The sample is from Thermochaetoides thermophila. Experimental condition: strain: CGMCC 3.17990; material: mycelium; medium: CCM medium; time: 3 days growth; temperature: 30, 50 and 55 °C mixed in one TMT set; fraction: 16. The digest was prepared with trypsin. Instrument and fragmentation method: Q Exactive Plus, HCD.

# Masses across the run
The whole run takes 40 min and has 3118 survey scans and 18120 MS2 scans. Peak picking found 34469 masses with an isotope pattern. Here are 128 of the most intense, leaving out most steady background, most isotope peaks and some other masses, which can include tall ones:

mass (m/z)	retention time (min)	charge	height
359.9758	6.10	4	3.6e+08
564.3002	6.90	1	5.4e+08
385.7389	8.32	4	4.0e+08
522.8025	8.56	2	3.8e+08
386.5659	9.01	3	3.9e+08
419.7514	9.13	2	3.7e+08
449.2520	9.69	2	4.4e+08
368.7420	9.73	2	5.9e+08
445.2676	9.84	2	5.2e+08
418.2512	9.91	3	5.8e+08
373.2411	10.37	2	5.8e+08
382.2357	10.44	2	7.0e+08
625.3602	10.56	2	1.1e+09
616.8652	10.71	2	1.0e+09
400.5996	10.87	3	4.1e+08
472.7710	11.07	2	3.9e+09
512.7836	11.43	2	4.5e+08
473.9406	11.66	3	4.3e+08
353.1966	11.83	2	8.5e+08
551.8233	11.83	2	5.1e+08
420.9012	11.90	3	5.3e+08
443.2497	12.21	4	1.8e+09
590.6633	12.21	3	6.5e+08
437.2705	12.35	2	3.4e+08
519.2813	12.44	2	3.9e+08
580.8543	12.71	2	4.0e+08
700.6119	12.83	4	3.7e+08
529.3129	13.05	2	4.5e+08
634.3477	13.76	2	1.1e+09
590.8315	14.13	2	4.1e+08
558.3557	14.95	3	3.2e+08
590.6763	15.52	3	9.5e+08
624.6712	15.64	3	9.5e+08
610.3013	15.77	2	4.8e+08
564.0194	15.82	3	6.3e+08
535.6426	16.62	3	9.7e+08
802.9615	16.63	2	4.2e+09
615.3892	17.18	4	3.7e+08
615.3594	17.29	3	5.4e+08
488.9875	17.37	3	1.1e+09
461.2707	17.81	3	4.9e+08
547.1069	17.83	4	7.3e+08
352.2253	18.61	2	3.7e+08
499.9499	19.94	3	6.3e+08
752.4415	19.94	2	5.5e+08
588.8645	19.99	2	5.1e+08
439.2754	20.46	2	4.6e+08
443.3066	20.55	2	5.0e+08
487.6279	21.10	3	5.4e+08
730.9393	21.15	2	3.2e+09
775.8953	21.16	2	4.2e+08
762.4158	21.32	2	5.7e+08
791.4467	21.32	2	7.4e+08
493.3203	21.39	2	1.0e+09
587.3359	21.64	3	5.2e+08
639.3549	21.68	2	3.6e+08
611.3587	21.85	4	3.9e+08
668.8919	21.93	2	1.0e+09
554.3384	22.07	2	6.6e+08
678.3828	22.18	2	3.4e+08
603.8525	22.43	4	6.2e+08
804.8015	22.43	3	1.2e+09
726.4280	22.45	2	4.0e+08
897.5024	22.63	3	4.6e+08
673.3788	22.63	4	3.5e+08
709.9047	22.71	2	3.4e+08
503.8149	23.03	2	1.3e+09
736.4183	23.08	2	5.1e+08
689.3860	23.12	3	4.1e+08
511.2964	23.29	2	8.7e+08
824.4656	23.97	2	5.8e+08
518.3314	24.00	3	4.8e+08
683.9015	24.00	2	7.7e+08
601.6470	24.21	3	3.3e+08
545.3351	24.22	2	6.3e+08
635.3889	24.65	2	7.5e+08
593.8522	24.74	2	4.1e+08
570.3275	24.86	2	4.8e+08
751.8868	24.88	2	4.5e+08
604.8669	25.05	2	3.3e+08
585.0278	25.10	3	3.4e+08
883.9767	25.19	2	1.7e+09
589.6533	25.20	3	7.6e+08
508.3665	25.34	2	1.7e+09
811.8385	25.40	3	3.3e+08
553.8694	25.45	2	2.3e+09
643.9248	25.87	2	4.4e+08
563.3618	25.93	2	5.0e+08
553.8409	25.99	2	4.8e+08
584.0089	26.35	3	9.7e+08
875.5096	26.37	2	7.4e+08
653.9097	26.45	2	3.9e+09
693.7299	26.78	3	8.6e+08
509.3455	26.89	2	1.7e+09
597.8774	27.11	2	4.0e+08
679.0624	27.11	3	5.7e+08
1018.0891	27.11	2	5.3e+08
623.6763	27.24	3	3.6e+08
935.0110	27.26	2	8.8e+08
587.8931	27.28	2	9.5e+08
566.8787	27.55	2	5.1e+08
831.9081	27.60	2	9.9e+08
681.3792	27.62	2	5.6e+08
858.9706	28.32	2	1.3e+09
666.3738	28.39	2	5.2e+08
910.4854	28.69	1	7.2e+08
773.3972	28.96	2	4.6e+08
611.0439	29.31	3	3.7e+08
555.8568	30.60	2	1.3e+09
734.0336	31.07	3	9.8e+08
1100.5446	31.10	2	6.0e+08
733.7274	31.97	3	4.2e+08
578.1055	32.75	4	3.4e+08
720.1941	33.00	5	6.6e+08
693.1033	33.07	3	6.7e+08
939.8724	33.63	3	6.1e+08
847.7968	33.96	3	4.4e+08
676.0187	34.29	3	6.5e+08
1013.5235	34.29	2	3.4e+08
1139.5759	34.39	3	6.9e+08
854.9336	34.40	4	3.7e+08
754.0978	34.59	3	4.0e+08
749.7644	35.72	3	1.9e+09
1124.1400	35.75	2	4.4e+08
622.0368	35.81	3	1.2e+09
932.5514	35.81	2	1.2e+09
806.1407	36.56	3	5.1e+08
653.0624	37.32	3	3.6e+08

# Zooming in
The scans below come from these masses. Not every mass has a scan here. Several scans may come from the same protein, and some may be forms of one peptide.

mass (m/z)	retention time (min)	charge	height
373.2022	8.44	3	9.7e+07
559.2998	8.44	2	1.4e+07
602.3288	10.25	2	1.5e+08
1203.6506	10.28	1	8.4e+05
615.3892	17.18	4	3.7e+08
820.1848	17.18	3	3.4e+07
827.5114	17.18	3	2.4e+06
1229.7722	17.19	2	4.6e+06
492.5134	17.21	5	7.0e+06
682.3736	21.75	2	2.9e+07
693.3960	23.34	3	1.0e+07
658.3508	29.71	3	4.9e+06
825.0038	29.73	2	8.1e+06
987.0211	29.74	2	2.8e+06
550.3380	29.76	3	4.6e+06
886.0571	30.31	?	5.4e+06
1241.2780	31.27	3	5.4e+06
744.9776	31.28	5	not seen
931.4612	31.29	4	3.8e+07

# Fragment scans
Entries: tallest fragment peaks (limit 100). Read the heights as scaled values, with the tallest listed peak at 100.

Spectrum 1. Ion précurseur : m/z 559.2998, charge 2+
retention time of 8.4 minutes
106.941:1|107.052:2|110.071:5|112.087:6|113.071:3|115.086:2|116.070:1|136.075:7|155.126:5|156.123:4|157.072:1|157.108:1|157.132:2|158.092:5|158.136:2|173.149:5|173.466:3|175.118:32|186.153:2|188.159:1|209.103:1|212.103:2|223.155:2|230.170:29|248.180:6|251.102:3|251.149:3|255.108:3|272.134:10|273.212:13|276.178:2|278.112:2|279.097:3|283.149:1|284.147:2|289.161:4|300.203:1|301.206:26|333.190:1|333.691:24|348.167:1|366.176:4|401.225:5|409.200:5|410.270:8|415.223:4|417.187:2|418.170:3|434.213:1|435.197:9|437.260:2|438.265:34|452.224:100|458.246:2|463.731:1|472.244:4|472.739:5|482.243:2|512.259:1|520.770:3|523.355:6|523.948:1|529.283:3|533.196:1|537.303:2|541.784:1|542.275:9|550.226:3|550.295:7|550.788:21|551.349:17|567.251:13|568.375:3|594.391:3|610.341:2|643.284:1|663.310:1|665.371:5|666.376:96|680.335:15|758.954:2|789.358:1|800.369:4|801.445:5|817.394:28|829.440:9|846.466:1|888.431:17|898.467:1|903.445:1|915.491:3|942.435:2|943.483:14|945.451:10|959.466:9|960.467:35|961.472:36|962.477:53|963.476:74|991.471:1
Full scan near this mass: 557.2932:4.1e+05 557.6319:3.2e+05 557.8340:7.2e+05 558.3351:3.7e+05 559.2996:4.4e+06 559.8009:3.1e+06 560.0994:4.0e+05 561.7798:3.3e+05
Proposed sequence: [TMT6plex]-AHIDYNR
Chance of being right: 0.99
From: Phosphoenolpyruvate carboxykinase (ATP) (CTHT_0044390, G0S935, Chaetomium thermophilum)
Marked peaks: 110.07 (immonium H); 112.09 (immonium R-NH3); 136.08 (immonium Y); 157.11 (y1-H2O); 158.09 (y1-NH3); 175.12 (y1); 223.16 (internal HI-CO); 230.17 (tag ion); 251.10 (internal DY-CO); 251.15 (internal HI); 272.13 (y2-NH3); 273.21 (a1); 278.11 (internal YN); 279.10 (internal DY); 289.16 (y2); 301.21 (b1); 333.69 (b4²⁺); 366.18 (internal HID); 409.20 (y6²⁺); 410.27 (a2); 415.22 (b5²⁺); 434.21 (y3-H2O); 435.20 (y3-NH3); 438.27 (b2); 452.22 (y3); 463.73 (b6-NH3²⁺); 472.24 (b6²⁺); 523.36 (a3); 550.23 (y4-NH3); 550.30 (parent-H2O²⁺); 550.79 (parent-NH3²⁺); 551.35 (b3); 567.25 (y4); 663.31 (y5-NH3); 666.38 (b4); 680.34 (y5); 800.37 (y6-NH3); 801.45 (a5); 817.39 (y6); 829.44 (b5); 915.49 (a6); 943.48 (b6)

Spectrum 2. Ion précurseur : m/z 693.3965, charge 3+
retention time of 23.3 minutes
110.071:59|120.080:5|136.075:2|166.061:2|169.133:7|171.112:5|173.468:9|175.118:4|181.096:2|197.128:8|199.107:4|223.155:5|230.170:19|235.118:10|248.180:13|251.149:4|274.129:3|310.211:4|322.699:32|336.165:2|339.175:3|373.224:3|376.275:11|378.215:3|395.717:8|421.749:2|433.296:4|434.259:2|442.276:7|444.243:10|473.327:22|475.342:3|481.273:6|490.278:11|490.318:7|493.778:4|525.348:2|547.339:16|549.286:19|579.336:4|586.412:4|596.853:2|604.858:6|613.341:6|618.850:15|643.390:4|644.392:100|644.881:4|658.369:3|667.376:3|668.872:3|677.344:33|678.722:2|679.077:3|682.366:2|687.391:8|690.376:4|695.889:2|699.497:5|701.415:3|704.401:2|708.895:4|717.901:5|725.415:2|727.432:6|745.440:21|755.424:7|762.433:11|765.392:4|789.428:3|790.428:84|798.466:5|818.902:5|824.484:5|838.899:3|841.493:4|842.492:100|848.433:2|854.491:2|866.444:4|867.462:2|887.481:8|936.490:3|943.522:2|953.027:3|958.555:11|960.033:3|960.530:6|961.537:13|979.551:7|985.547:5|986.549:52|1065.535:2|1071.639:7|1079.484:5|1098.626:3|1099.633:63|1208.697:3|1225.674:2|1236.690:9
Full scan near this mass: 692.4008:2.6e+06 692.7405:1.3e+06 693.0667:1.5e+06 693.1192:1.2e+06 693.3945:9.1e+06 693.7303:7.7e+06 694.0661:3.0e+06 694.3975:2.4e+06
Proposed sequence: [TMT6plex]-GFDQLPVLHPTPGGGK[TMT6plex]
Chance of being right: 0.99
From: Cystathionine beta-synthase (CTHT_0022050, G0S402, Chaetomium thermophilum)
Marked peaks: 110.07 (immonium H); 120.08 (immonium F); 169.13 (internal PV-CO); 171.11 (internal PT-CO); 181.10 (internal PT-H2O); 197.13 (internal PV); 199.11 (internal PT); 223.16 (internal LH-CO); 230.17 (tag ion); 235.12 (internal HP); 251.15 (internal LH); 310.21 (internal LPV); 322.70 (y5²⁺); 336.17 (internal HPT); 373.22 (y6²⁺); 376.28 (y1); 421.75 (y7²⁺); 433.30 (y2); 434.26 (b2); 481.27 (y8-H2O²⁺); 490.28 (y8²⁺); 490.32 (y3); 547.34 (y4); 549.29 (b3); 618.85 (b9²⁺); 644.39 (y5); 644.88 (y11²⁺); 658.37 (b10-H2O²⁺); 667.38 (b10²⁺); 677.34 (b4); 687.39 (parent-H2O³⁺); 708.90 (b11-H2O²⁺); 717.90 (b11²⁺); 727.43 (y6-H2O); 745.44 (y6); 762.43 (a5); 790.43 (b5); 824.48 (y7-H2O); 842.49 (y7); 887.48 (b6); 958.56 (a7); 961.54 (y8-H2O); 979.55 (y8); 986.55 (b7); 1071.64 (a8); 1099.63 (b8); 1208.70 (a9); 1236.69 (b9)

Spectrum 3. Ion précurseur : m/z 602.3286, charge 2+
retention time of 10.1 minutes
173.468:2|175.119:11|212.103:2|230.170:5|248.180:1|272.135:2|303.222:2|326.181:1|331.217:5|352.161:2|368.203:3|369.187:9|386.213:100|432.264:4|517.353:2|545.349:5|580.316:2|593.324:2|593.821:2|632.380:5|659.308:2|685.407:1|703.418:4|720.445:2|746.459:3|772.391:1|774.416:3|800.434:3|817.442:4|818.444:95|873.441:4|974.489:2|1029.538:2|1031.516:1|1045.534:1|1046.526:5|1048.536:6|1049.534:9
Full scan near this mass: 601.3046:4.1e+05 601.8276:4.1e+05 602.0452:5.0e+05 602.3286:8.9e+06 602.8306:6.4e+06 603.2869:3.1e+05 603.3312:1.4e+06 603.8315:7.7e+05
Proposed sequence: [TMT6plex]-TTLSADPNR
Chance of being right: 0.99
From: Phosphoenolpyruvate carboxykinase (ATP) (CTHT_0044390, G0S935, Chaetomium thermophilum)
Marked peaks: 175.12 (y1); 212.10 (internal PN); 230.17 (tag ion); 272.14 (y2-NH3); 303.22 (a1); 331.22 (b1); 368.20 (y3-H2O); 369.19 (y3-NH3); 386.21 (y3); 432.26 (b2); 517.35 (a3); 545.35 (b3); 593.32 (parent-H2O²⁺); 593.82 (parent-NH3²⁺); 632.38 (b4); 659.31 (y6); 685.41 (b5-H2O); 703.42 (b5); 772.39 (y7); 800.43 (b6-H2O); 818.44 (b6); 873.44 (y8); 1029.54 (b8)

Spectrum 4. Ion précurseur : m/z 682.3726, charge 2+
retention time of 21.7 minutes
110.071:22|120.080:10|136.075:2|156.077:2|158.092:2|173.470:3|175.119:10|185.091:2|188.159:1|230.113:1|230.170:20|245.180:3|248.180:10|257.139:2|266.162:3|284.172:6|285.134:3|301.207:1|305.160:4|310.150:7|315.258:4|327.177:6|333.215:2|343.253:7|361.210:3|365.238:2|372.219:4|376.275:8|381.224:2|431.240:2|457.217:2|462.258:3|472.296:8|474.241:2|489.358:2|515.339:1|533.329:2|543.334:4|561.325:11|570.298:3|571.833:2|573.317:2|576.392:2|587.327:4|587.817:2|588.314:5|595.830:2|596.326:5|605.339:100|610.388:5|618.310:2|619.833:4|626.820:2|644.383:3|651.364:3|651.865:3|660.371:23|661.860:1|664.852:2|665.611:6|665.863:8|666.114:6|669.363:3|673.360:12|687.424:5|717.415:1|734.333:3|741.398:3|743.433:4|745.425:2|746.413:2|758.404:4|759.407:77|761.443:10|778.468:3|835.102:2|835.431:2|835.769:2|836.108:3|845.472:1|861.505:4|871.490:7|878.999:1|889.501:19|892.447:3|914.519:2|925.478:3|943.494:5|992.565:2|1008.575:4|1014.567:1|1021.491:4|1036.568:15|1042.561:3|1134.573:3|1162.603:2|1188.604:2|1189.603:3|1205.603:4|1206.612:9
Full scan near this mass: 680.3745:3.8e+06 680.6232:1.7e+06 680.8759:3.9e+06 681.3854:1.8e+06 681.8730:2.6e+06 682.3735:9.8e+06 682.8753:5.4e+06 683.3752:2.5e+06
Proposed sequence: [TMT6plex]-LEATDPSVFR
Chance of being right: 0.99
From: Large ribosomal subunit protein mL38 (CTHT_0028920, G0S7V2, Chaetomium thermophilum)
Marked peaks: 120.08 (immonium F); 158.09 (y1-NH3); 175.12 (y1); 185.09 (internal PS); 230.17 (tag ion); 305.16 (y2-NH3); 315.26 (a1); 343.25 (b1); 472.30 (b2); 515.34 (a3); 543.33 (b3); 587.33 (y5-H2O); 588.31 (y5-NH3); 605.34 (y5); 644.38 (b4); 741.40 (b5-H2O); 759.41 (b5); 892.45 (y8); 925.48 (b7-H2O); 943.49 (b7); 1014.57 (a8); 1021.49 (y9); 1042.56 (b8)

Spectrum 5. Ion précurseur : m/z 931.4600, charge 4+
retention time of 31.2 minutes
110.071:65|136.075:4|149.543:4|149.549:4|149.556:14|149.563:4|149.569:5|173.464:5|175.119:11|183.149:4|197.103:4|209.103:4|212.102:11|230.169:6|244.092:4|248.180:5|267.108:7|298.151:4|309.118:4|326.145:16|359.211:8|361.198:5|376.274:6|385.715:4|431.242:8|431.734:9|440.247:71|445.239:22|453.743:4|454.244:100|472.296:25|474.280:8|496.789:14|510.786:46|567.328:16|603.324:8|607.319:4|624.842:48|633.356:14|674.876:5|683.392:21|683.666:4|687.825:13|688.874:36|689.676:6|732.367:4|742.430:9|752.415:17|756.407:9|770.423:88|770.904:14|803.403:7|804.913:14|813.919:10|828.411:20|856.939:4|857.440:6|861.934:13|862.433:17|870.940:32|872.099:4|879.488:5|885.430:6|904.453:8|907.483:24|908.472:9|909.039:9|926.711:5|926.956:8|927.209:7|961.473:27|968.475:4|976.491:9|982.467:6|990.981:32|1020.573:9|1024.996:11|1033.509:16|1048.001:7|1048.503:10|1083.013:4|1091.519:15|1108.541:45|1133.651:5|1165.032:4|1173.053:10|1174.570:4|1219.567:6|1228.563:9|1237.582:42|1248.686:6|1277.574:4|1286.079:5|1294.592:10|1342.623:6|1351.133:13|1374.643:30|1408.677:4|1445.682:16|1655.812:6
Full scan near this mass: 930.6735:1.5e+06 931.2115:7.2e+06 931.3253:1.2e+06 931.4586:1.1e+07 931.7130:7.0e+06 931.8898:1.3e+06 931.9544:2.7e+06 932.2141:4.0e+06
Proposed sequence: [TMT6plex]-EIPNSHILDQYSNPNNPLAHEFGTAEEIWR via the M+2 peak
Chance of being right: 0.99
From: Cystathionine beta-synthase (CTHT_0022050, G0S402, Chaetomium thermophilum)
Marked peaks: 110.07 (immonium H); 136.08 (immonium Y); 175.12 (y1); 209.10 (internal AH); 212.10 (internal PN); 230.17 (tag ion); 244.09 (internal DQ); 267.11 (internal HE); 326.15 (internal NPN); 359.21 (b1); 361.20 (y2); 445.24 (b6-H2O²⁺); 454.24 (b6²⁺); 472.30 (b2); 474.28 (y3); 510.79 (b7²⁺); 567.33 (b8²⁺); 603.32 (y4); 607.32 (internal PNNPLA); 624.84 (b9²⁺); 683.39 (b4); 687.83 (y11²⁺); 688.87 (b10²⁺); 732.37 (y5); 742.43 (a5); 752.42 (b5-H2O); 770.42 (b5); 803.40 (y6); 804.91 (b12-H2O²⁺); 813.92 (b12²⁺); 828.41 (y14²⁺); 861.93 (b13-H2O²⁺); 862.43 (b13-NH3²⁺); 870.94 (b13²⁺); 879.49 (a6); 885.43 (y15²⁺); 904.45 (y7); 907.48 (b6); 926.71 (parent-NH3⁴⁺); 926.96 (parent-NH3⁴⁺+i); 927.21 (parent-NH3⁴⁺+2i); 961.47 (y8); 976.49 (b15²⁺); 982.47 (y17-NH3²⁺); 990.98 (y17²⁺); 1020.57 (b7); 1025.00 (b16-NH3²⁺); 1033.51 (b16²⁺); 1048.00 (y18²⁺); 1048.50 (y18²⁺+i); 1083.01 (y19-NH3²⁺); 1091.52 (y19²⁺); 1108.54 (y9); 1133.65 (b8); 1173.05 (y20²⁺); 1219.57 (y10-H2O); 1228.56 (y21-NH3²⁺); 1237.58 (y10); 1248.69 (b9); 1286.08 (y22-NH3²⁺); 1294.59 (y22²⁺); 1342.62 (y23-NH3²⁺); 1351.13 (y23²⁺); 1374.64 (y11); 1445.68 (y12); 1655.81 (y14)

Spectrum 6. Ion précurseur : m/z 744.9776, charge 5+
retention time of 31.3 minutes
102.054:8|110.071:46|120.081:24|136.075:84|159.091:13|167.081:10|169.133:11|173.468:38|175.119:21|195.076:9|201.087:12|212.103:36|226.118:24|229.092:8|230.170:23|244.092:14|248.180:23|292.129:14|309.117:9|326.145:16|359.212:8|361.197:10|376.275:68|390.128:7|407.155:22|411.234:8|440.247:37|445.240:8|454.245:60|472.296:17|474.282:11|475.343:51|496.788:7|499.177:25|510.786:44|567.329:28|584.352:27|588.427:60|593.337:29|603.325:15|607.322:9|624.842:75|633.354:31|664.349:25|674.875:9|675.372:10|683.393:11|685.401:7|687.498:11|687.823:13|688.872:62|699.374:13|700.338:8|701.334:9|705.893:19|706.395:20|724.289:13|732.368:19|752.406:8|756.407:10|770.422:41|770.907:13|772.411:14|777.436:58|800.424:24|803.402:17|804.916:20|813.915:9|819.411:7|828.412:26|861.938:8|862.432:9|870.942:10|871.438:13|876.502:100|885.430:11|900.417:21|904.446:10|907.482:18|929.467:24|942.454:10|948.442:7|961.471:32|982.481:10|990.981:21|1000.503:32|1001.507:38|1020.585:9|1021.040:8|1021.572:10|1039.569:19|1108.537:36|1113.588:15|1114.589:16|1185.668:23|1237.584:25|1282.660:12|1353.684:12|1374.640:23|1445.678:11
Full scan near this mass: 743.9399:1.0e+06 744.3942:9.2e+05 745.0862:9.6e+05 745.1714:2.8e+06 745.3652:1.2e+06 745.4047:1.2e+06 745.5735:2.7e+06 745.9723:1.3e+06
Proposed sequence: [TMT6plex]-EIPNSHILDQYSNPNNPLAHEFGTAEEIWR
Chance of being right: 0.90
From: Cystathionine beta-synthase (CTHT_0022050, G0S402, Chaetomium thermophilum)
Marked peaks: 102.05 (immonium E); 110.07 (immonium H); 120.08 (immonium F); 136.08 (immonium Y); 159.09 (immonium W); 175.12 (y1); 201.09 (internal AE); 212.10 (internal PN); 229.09 (internal NN); 230.17 (tag ion); 244.09 (internal DQ); 292.13 (internal QY); 326.15 (internal NPN); 359.21 (b1); 361.20 (y2); 407.16 (internal DQY); 445.24 (b6-H2O²⁺); 454.25 (b6²⁺); 472.30 (b2); 474.28 (y3); 510.79 (b7²⁺); 567.33 (b8²⁺); 603.33 (y4); 607.32 (internal PNNPLA); 624.84 (b9²⁺); 683.39 (b4); 687.82 (y11²⁺); 688.87 (b10²⁺); 732.37 (y5); 752.41 (b5-H2O); 770.42 (b5); 803.40 (y6); 804.92 (b12-H2O²⁺); 813.92 (b12²⁺); 819.41 (y14-H2O²⁺); 828.41 (y14²⁺); 861.94 (b13-H2O²⁺); 862.43 (b13-NH3²⁺); 870.94 (b13²⁺); 871.44 (b13²⁺+i); 885.43 (y15²⁺); 904.45 (y7); 907.48 (b6); 942.45 (y16²⁺); 961.47 (y8); 990.98 (y17²⁺); 1108.54 (y9); 1237.58 (y10); 1374.64 (y11); 1445.68 (y12)

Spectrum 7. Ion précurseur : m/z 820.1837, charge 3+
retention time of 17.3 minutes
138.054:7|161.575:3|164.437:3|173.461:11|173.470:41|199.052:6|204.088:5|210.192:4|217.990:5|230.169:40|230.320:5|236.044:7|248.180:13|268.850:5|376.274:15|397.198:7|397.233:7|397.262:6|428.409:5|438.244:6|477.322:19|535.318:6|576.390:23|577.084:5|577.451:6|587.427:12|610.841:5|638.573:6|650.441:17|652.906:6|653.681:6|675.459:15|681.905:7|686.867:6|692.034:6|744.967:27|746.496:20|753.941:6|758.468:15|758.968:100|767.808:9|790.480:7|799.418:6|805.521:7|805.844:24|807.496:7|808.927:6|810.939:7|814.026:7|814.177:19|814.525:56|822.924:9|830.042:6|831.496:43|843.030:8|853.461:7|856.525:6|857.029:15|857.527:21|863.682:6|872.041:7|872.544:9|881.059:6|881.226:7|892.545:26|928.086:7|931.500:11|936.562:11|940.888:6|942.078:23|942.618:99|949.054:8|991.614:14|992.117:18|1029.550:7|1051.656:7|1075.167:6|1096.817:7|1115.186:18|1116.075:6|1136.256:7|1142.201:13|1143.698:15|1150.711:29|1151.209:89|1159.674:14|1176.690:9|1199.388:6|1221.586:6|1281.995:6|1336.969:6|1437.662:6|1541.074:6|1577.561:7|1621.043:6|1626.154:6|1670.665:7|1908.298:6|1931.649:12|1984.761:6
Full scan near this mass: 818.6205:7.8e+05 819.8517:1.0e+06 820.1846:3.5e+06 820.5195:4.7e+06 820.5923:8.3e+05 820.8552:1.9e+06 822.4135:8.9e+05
Proposed sequence: [TMT6plex]-K[TMT6plex]EDGTGLK[TMT6plex]PVAVVTK[TMT6plex]
Chance of being right: 0.99
From: Cystathionine beta-synthase (CTHT_0022050, G0S402, Chaetomium thermophilum)
Marked peaks: 230.17 (tag ion); 376.27 (y1); 477.32 (y2); 576.39 (y3); 587.43 (b1); 650.44 (y8²⁺); 675.46 (y4); 746.50 (y5); 758.97 (b8²⁺); 805.52 (y12-H2O²⁺); 807.50 (b9²⁺); 814.18 (parent-H2O³⁺); 814.53 (y12²⁺); 831.50 (b3); 857.03 (b10²⁺); 857.53 (b10²⁺+i); 872.04 (y13²⁺); 872.54 (y13²⁺+i); 892.55 (b11²⁺); 936.56 (y14²⁺); 942.08 (b12²⁺); 942.62 (y7); 991.61 (b13²⁺); 992.12 (b13²⁺+i); 1029.55 (b6-NH3); 1159.67 (b7)

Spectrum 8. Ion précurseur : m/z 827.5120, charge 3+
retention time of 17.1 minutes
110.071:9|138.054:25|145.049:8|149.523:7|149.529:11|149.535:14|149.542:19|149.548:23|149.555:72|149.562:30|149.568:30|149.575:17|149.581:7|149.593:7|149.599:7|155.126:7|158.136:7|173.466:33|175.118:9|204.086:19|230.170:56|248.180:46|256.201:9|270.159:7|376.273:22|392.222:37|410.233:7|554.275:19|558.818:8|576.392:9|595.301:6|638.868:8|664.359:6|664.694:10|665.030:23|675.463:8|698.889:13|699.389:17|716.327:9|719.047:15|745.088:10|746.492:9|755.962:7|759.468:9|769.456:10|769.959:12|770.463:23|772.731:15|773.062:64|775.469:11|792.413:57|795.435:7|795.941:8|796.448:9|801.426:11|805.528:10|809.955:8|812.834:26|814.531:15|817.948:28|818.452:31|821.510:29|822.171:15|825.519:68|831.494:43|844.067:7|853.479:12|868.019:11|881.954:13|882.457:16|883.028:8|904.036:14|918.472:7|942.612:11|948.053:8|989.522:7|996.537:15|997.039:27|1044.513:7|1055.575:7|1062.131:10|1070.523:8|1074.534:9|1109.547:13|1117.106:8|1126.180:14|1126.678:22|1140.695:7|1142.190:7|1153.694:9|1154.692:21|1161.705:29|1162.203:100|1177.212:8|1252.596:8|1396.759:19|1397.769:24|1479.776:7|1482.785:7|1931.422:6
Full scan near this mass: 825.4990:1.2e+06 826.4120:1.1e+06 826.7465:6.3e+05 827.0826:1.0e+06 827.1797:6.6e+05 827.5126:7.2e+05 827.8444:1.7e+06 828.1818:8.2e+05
Proposed sequence: [TMT6plex]-K[TMT6plex]EDGTGLK[TMT6plex]PVAVVTK[TMT6plex] with a sodium ion in place of a proton (+21.982 Da) (unlocalised)
Chance of being right: 0.40
From: Cystathionine beta-synthase (CTHT_0022050, G0S402, Chaetomium thermophilum), if the peptide is right
Marked peaks: 230.17 (tag ion); 376.27 (y1); 576.39 (y3); 675.46 (y4); 746.49 (y5); 769.96 (b8²⁺); 805.53 (y12-H2O²⁺); 814.53 (y12²⁺); 821.51 (parent-H2O³⁺); 853.48 (b3); 868.02 (b10²⁺); 883.03 (y13²⁺); 942.61 (y7)

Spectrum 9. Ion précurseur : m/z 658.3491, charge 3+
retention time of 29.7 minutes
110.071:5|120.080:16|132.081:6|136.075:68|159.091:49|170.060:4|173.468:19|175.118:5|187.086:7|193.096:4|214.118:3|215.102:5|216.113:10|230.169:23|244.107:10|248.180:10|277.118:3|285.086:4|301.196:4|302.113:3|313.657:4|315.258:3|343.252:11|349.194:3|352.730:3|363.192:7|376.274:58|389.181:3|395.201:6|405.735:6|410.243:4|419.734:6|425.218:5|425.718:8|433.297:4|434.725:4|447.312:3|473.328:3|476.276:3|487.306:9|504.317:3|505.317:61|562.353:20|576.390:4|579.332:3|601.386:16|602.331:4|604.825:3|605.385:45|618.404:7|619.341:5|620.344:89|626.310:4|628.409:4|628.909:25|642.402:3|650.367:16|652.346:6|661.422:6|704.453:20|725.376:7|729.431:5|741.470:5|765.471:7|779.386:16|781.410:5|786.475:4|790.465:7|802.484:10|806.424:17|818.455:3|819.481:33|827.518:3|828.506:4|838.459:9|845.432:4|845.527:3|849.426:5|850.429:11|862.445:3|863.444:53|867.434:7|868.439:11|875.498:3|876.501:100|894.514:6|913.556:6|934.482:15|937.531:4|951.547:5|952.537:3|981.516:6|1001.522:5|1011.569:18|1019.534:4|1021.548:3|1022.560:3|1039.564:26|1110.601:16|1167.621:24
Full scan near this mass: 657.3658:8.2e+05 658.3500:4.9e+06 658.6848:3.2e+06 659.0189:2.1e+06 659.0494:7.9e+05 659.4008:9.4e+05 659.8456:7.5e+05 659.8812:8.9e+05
Proposed sequence: [TMT6plex]-IYVVDGYAGWDEK[TMT6plex]
Chance of being right: 0.99
From: Phosphoenolpyruvate carboxykinase (ATP) (CTHT_0044390, G0S935, Chaetomium thermophilum)
Marked peaks: 136.08 (immonium Y); 159.09 (immonium W); 215.10 (internal VD); 216.11 (internal GW-CO); 230.17 (tag ion); 244.11 (internal GW); 302.11 (internal WD); 315.26 (a1); 343.25 (b1); 376.27 (y1); 395.20 (y4-NH3²⁺); 487.31 (y2-H2O); 505.32 (y2); 602.33 (y3-H2O); 605.39 (b3); 620.34 (y3); 652.35 (parent-H2O³⁺); 704.45 (b4); 806.42 (y4); 819.48 (b5); 845.43 (y5-H2O); 863.44 (y5); 876.50 (b6); 934.48 (y6); 1011.57 (a7); 1021.55 (b7-H2O); 1022.56 (b7-H2O+i); 1039.56 (b7); 1110.60 (b8); 1167.62 (b9)

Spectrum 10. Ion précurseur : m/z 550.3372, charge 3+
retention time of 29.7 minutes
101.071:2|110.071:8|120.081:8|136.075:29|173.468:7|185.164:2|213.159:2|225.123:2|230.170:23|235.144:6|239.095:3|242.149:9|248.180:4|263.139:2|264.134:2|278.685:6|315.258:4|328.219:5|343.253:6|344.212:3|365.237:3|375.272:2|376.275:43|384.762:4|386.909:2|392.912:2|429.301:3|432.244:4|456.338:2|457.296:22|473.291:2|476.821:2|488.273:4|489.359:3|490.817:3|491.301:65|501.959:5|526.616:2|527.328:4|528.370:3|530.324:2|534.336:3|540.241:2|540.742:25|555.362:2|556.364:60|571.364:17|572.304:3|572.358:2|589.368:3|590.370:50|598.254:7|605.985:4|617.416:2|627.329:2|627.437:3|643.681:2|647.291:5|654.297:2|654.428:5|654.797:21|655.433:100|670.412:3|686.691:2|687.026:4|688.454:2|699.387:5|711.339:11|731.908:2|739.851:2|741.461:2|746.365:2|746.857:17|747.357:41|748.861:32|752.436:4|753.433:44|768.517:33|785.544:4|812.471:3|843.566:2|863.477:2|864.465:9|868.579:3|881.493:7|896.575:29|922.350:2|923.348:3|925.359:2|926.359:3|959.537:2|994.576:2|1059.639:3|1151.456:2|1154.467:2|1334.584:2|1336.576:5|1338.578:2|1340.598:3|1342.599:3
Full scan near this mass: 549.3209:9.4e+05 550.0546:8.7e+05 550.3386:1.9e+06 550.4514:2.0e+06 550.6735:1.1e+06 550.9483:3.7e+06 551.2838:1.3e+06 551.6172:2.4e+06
Proposed sequence: [TMT6plex]-NLVVLQYVDK[TMT6plex]
Chance of being right: 0.99
From: DNA-directed RNA polymerase-like protein (CTHT_0037150, G0S7V7, Chaetomium thermophilum)
Marked peaks: 101.07 (immonium Q); 136.08 (immonium Y); 185.16 (internal LV-CO); 213.16 (internal LV); 230.17 (tag ion); 235.14 (internal YV-CO); 242.15 (internal LQ); 263.14 (internal YV); 344.21 (b1); 376.28 (y1); 429.30 (a2); 432.24 (y5-H2O²⁺); 457.30 (b2); 473.29 (y2-H2O); 491.30 (y2); 528.37 (a3); 556.36 (b3); 572.36 (y3-H2O); 590.37 (y3); 627.44 (a4); 655.43 (b4); 753.43 (y4); 768.52 (b5); 863.48 (y5-H2O); 864.47 (y5-NH3); 868.58 (a6); 881.49 (y5); 896.58 (b6); 994.58 (y6); 1059.64 (b7)

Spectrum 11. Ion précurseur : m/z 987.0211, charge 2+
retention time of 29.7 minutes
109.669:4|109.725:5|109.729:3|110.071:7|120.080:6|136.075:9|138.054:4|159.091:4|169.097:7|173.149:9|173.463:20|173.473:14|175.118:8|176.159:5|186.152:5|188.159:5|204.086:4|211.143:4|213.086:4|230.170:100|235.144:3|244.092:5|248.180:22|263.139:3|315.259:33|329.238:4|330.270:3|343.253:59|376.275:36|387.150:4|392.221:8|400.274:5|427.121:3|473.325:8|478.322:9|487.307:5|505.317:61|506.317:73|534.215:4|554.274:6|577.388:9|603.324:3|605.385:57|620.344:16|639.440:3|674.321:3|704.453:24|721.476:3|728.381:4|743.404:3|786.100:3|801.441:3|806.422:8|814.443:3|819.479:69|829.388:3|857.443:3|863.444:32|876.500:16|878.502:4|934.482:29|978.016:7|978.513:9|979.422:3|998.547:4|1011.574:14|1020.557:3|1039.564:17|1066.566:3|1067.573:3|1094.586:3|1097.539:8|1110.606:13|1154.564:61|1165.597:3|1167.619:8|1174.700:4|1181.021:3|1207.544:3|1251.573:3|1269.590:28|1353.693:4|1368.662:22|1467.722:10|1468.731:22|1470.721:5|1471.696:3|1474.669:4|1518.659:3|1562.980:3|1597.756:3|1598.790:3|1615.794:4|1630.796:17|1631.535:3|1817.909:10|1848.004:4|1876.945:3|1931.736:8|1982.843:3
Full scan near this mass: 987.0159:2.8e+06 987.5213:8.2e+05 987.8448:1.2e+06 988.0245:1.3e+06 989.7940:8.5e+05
Same neutral mass as scan 9, at another charge and at about the same time. Shared peaks include that scan's b8, b9, y1, y2, y3, y4, y5 and y6.
Proposed sequence: [TMT6plex]-IYVVDGYAGWDEK[TMT6plex]
Chance of being right: 0.99
From: Phosphoenolpyruvate carboxykinase (ATP) (CTHT_0044390, G0S935, Chaetomium thermophilum)
Marked peaks: 136.08 (immonium Y); 159.09 (immonium W); 230.17 (tag ion); 235.14 (internal YV-CO); 263.14 (internal YV); 315.26 (a1); 343.25 (b1); 376.28 (y1); 478.32 (a2); 487.31 (y2-H2O); 505.32 (y2); 506.32 (b2); 577.39 (a3); 605.39 (b3); 620.34 (y3); 704.45 (b4); 806.42 (y4); 819.48 (b5); 863.44 (y5); 876.50 (b6); 934.48 (y6); 978.02 (parent-H2O²⁺); 978.51 (parent-NH3²⁺); 1011.57 (a7); 1039.56 (b7); 1097.54 (y7); 1110.61 (b8); 1154.56 (y8); 1167.62 (b9); 1251.57 (y9-H2O); 1269.59 (y9); 1353.69 (b10); 1368.66 (y10); 1467.72 (y11); 1468.73 (b11); 1597.76 (b12); 1630.80 (y12)

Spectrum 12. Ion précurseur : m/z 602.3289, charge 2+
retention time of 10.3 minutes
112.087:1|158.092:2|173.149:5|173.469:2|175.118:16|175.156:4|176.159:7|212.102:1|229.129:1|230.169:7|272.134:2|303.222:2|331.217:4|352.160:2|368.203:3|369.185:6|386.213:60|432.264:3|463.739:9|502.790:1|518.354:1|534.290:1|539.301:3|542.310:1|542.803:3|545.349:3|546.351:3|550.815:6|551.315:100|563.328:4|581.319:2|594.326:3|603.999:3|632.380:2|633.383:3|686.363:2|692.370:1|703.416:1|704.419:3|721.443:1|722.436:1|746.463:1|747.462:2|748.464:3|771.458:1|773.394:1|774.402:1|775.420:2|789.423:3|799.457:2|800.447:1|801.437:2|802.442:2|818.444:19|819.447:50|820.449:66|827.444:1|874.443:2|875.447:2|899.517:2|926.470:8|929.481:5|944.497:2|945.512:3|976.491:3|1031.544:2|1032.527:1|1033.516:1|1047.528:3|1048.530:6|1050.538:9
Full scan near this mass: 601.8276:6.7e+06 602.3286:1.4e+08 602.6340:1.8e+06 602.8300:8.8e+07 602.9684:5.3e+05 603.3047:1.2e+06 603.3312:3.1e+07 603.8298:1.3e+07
The same precursor as scan 3 and at about the same time. Recurring here: scan 3's b1, b2, b3, b4, b5, b6, y1 and y3.
Proposed sequence: [TMT6plex]-TTLSADPNR
Chance of being right: 0.99
From: Phosphoenolpyruvate carboxykinase (ATP) (CTHT_0044390, G0S935, Chaetomium thermophilum)
Marked peaks: 112.09 (immonium R-NH3); 158.09 (y1-NH3); 175.12 (y1); 230.17 (tag ion); 272.13 (y2-NH3); 303.22 (a1); 331.22 (b1); 368.20 (y3-H2O); 369.19 (y3-NH3); 386.21 (y3); 432.26 (b2); 545.35 (b3); 632.38 (b4); 703.42 (b5); 818.44 (b6)

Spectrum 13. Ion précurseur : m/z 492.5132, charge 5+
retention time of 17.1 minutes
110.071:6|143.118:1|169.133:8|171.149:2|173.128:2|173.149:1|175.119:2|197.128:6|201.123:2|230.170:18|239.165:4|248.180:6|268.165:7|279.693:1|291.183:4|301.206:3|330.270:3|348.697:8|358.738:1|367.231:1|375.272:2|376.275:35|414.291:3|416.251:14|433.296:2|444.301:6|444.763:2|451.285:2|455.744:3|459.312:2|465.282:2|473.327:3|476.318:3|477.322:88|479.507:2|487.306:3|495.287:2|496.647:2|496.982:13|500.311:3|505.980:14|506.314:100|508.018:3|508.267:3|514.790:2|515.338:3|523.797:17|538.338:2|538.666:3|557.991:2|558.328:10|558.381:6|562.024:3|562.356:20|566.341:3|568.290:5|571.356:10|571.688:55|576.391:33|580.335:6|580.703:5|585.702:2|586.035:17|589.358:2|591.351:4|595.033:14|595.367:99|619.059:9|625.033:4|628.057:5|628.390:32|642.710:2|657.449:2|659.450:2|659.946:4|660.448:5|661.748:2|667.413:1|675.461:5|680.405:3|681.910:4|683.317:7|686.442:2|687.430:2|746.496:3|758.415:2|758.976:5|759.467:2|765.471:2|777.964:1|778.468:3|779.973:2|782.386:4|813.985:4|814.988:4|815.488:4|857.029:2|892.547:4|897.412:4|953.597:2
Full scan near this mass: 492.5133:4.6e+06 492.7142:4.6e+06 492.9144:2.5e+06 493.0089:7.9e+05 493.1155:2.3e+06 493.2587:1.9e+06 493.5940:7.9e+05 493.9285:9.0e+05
Same neutral mass as scan 7, in a different charge state and at about the same time. The peaks in common include that scan's b10²⁺, b11²⁺, y1, y2, y3, y4 and y5.
Proposed sequence: [TMT6plex]-K[TMT6plex]EDGTGLK[TMT6plex]PVAVVTK[TMT6plex]
Chance of being right: 0.99
From: Cystathionine beta-synthase (CTHT_0022050, G0S402, Chaetomium thermophilum)
Marked peaks: 169.13 (internal PV-CO); 173.13 (internal VT-CO); 197.13 (internal PV); 201.12 (internal VT); 230.17 (tag ion); 239.17 (y2²⁺); 268.17 (internal PVA); 279.69 (y3-H2O²⁺); 358.74 (b2²⁺); 367.23 (internal PVAV); 376.28 (y1); 416.25 (b3²⁺); 444.76 (b4²⁺); 459.31 (y2-H2O); 477.32 (y2); 495.29 (b5²⁺); 506.31 (b8³⁺); 514.79 (b6-H2O²⁺); 523.80 (b6²⁺); 538.67 (b9³⁺); 558.38 (y3-H2O); 571.69 (b10³⁺); 576.39 (y3); 580.34 (b7²⁺); 595.37 (b11³⁺); 628.39 (b12³⁺); 657.45 (y4-H2O); 675.46 (y4); 746.50 (y5); 857.03 (b10²⁺); 892.55 (b11²⁺)
Likely also present: [TMT6plex]-TIHDVDYVMR, 3+, precursor 493.26. Ions: 175.12 (y1); 444.30 (b2); 568.29 (y4); 683.32 (y5); 782.39 (y6); 897.41 (y7)

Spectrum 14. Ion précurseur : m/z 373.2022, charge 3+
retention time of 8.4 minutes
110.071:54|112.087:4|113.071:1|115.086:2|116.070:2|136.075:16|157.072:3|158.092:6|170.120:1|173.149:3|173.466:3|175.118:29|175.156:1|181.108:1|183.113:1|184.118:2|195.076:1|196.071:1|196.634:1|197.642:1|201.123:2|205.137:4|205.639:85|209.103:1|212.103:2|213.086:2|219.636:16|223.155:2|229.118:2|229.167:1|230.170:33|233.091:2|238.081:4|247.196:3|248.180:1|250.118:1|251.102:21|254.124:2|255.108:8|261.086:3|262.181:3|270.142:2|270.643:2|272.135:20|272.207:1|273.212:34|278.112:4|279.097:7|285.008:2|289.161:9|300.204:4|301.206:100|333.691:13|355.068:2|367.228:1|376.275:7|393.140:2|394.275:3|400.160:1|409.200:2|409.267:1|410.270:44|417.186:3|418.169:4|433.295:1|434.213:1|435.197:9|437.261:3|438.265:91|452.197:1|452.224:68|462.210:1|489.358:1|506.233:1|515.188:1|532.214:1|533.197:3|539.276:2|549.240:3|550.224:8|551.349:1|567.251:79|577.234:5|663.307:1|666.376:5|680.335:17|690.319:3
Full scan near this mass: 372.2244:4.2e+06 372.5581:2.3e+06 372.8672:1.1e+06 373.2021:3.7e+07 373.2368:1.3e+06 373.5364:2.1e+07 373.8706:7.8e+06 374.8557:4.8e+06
The same neutral mass as scan 1, at another charge and at about the same time. The peaks in common include that scan's b4, b4²⁺, y1, y2, y3, y4, y5 and y6²⁺.
Proposed sequence: [TMT6plex]-AHIDYNR
Chance of being right: 0.99
From: Phosphoenolpyruvate carboxykinase (ATP) (CTHT_0044390, G0S935, Chaetomium thermophilum)
Marked peaks: 110.07 (immonium H); 112.09 (immonium R-NH3); 136.08 (immonium Y); 158.09 (y1-NH3); 175.12 (y1); 201.12 (internal ID-CO); 219.64 (b2²⁺); 229.12 (internal ID); 230.17 (tag ion); 250.12 (internal YN-CO); 251.10 (internal DY-CO); 272.14 (y2-NH3); 273.21 (a1); 278.11 (internal YN); 279.10 (internal DY); 289.16 (y2); 301.21 (b1); 333.69 (b4²⁺); 393.14 (internal DYN); 409.20 (y6²⁺); 410.27 (a2); 434.21 (y3-H2O); 435.20 (y3-NH3); 438.27 (b2); 452.22 (y3); 549.24 (y4-H2O); 550.22 (y4-NH3); 551.35 (b3); 567.25 (y4); 663.31 (y5-NH3); 666.38 (b4); 680.34 (y5)

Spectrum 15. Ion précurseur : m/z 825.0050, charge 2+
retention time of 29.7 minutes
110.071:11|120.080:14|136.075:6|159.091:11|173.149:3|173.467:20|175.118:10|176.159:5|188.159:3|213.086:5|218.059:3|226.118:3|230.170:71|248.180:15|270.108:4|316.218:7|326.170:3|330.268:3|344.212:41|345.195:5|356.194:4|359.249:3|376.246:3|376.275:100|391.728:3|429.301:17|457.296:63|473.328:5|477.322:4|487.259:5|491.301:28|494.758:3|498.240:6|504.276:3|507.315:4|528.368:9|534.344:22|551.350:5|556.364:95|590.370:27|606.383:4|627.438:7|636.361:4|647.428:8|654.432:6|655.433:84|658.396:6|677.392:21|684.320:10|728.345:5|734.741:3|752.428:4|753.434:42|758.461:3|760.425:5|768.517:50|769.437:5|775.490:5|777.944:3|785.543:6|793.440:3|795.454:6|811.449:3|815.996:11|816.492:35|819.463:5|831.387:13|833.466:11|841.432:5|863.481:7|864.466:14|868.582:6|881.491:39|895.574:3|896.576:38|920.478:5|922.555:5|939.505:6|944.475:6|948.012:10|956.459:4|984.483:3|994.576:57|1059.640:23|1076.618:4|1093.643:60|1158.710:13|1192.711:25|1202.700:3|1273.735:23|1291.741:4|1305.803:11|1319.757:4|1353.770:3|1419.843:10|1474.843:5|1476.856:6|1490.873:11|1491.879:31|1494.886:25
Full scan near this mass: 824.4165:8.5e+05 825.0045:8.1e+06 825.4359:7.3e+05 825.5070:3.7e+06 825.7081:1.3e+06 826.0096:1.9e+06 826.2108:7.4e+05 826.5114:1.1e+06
The same neutral mass as scan 10, at another charge and at about the same time. Recurring here: scan 10's b6, b7, y1, y2, y3, y4, y5 and y6.
Proposed sequence: [TMT6plex]-NLVVLQYVDK[TMT6plex]
Chance of being right: 0.99
From: DNA-directed RNA polymerase-like protein (CTHT_0037150, G0S7V7, Chaetomium thermophilum)
Marked peaks: 136.08 (immonium Y); 230.17 (tag ion); 316.22 (a1); 344.21 (b1); 359.25 (y1-NH3); 376.28 (y1); 429.30 (a2); 457.30 (b2); 491.30 (y2); 528.37 (a3); 556.36 (b3); 590.37 (y3); 627.44 (a4); 655.43 (b4); 753.43 (y4); 768.52 (b5); 816.00 (parent-H2O²⁺); 816.49 (parent-NH3²⁺); 863.48 (y5-H2O); 864.47 (y5-NH3); 868.58 (a6); 881.49 (y5); 896.58 (b6); 994.58 (y6); 1059.64 (b7); 1076.62 (y7-NH3); 1093.64 (y7); 1158.71 (b8); 1192.71 (y8); 1273.74 (b9); 1305.80 (y9)

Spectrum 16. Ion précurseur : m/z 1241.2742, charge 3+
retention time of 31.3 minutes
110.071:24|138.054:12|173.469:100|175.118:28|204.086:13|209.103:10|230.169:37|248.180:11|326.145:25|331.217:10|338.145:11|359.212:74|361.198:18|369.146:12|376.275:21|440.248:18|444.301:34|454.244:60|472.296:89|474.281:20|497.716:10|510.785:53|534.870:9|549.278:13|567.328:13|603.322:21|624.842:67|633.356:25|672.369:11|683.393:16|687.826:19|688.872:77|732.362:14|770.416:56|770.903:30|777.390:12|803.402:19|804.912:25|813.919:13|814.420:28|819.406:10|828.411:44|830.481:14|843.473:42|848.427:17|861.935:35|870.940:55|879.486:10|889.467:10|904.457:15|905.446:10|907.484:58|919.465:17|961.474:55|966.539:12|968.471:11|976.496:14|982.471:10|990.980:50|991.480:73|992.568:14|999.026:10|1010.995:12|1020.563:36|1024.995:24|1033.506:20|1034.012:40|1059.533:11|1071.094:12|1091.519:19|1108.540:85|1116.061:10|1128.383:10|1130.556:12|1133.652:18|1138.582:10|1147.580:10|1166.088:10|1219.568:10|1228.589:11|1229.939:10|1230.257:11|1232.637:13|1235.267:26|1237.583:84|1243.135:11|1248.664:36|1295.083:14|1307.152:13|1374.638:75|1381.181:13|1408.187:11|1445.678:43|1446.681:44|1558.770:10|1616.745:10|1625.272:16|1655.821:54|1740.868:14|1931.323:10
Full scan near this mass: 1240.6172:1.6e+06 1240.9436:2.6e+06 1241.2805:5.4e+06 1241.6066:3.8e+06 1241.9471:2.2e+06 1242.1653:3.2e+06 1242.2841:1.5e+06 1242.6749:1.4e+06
Proposed sequence: [TMT6plex]-EIPNSHILDQYSNPNN[Deamidated]PLAHEFGTAEEIWR
Chance of being right: 0.50
Alternative assignments: [TMT6plex]-EIPNSHILDQYSNPNNPLAHEFGTAEEIWR via the M+1 peak, probability 0.50
From: Cystathionine beta-synthase (CTHT_0022050, G0S402, Chaetomium thermophilum)
Marked peaks for the leading candidate: 110.07 (immonium H); 175.12 (y1); 209.10 (internal AH); 230.17 (tag ion); 326.15 (internal NPN); 331.22 (a1); 338.15 (internal AHE); 359.21 (b1); 361.20 (y2); 444.30 (a2); 454.24 (b6²⁺); 472.30 (b2); 474.28 (y3); 510.79 (b7²⁺); 549.28 (internal PNSHI); 567.33 (b8²⁺); 603.32 (y4); 624.84 (b9²⁺); 683.39 (b4); 687.83 (y11²⁺); 688.87 (b10²⁺); 732.36 (y5); 770.42 (b5); 803.40 (y6); 804.91 (b12-H2O²⁺); 813.92 (b12²⁺); 819.41 (y14-H2O²⁺); 828.41 (y14²⁺); 861.94 (b13-H2O²⁺); 870.94 (b13²⁺); 879.49 (a6); 889.47 (b6-H2O); 904.46 (y7); 907.48 (b6); 919.47 (b14²⁺); 961.47 (y8); 976.50 (b15²⁺); 982.47 (y17-H2O²⁺); 991.48 (y17²⁺); 992.57 (a7); 1020.56 (b7); 1025.00 (b16-H2O²⁺); 1034.01 (b16²⁺); 1091.52 (y9-NH3); 1108.54 (y9); 1130.56 (b18-NH3²⁺); 1133.65 (b8); 1166.09 (b19-NH3²⁺); 1219.57 (y10-H2O); 1235.27 (parent-H2O³⁺); 1237.58 (y10); 1248.66 (b9); 1295.08 (y22²⁺); 1374.64 (y11); 1381.18 (b22²⁺); 1445.68 (y12); 1446.68 (y12+i); 1558.77 (y13); 1616.75 (y28-H2O²⁺); 1655.82 (y14); 1740.87 (b13)

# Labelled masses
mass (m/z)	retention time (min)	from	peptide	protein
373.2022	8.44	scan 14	[TMT6plex]-AHIDYNR	Phosphoenolpyruvate carboxykinase (ATP) (G0S935)
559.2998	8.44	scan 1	[TMT6plex]-AHIDYNR	Phosphoenolpyruvate carboxykinase (ATP) (G0S935)
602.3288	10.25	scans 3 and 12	[TMT6plex]-TTLSADPNR	Phosphoenolpyruvate carboxykinase (ATP) (G0S935)
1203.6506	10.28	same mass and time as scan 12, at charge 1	[TMT6plex]-TTLSADPNR	Phosphoenolpyruvate carboxykinase (ATP) (G0S935)
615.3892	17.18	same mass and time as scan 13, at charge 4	[TMT6plex]-K[TMT6plex]EDGTGLK[TMT6plex]PVAVVTK[TMT6plex]	Cystathionine beta-synthase (G0S402)
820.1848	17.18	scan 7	[TMT6plex]-K[TMT6plex]EDGTGLK[TMT6plex]PVAVVTK[TMT6plex]	Cystathionine beta-synthase (G0S402)
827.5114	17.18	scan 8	[TMT6plex]-K[TMT6plex]EDGTGLK[TMT6plex]PVAVVTK[TMT6plex] + a sodium ion in place of a proton (+21.982 Da) (site open) (only a guess)	Cystathionine beta-synthase (G0S402), if the peptide is right
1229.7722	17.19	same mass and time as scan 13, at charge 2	[TMT6plex]-K[TMT6plex]EDGTGLK[TMT6plex]PVAVVTK[TMT6plex]	Cystathionine beta-synthase (G0S402)
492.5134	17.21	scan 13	[TMT6plex]-K[TMT6plex]EDGTGLK[TMT6plex]PVAVVTK[TMT6plex]	Cystathionine beta-synthase (G0S402)
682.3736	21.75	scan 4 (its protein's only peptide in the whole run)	[TMT6plex]-LEATDPSVFR	Large ribosomal subunit protein mL38 (G0S7V2) (rests on one peptide)
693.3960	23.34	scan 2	[TMT6plex]-GFDQLPVLHPTPGGGK[TMT6plex]	Cystathionine beta-synthase (G0S402)
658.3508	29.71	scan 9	[TMT6plex]-IYVVDGYAGWDEK[TMT6plex]	Phosphoenolpyruvate carboxykinase (ATP) (G0S935)
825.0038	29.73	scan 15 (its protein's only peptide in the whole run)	[TMT6plex]-NLVVLQYVDK[TMT6plex]	DNA-directed RNA polymerase-like protein (G0S7V7) (rests on one peptide)
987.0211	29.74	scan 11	[TMT6plex]-IYVVDGYAGWDEK[TMT6plex]	Phosphoenolpyruvate carboxykinase (ATP) (G0S935)
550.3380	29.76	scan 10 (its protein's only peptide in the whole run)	[TMT6plex]-NLVVLQYVDK[TMT6plex]	DNA-directed RNA polymerase-like protein (G0S7V7) (rests on one peptide)
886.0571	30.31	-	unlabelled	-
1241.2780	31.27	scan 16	[TMT6plex]-EIPNSHILDQYSNPNN[Deamidated]PLAHEFGTAEEIWR (uncertain)	Cystathionine beta-synthase (G0S402)
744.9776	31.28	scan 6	[TMT6plex]-EIPNSHILDQYSNPNNPLAHEFGTAEEIWR	Cystathionine beta-synthase (G0S402)
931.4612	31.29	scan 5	[TMT6plex]-EIPNSHILDQYSNPNNPLAHEFGTAEEIWR via the M+2 peak	Cystathionine beta-synthase (G0S402)

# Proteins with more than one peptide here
- Scans 1, 3, 9, 11, 12 and 14: 3 peptides of Phosphoenolpyruvate carboxykinase (ATP) (CTHT_0044390, G0S935, Chaetomium thermophilum). These scans cover residues 71-77, 166-178 and 303-311 of its 594 residues.
- Scans 2, 5, 6, 7, 13 and 16: 3 peptides of Cystathionine beta-synthase (CTHT_0022050, G0S402, Chaetomium thermophilum). These scans cover residues 158-187, 399-414 and 505-519 of its 532 residues. Scan 8 may belong here too.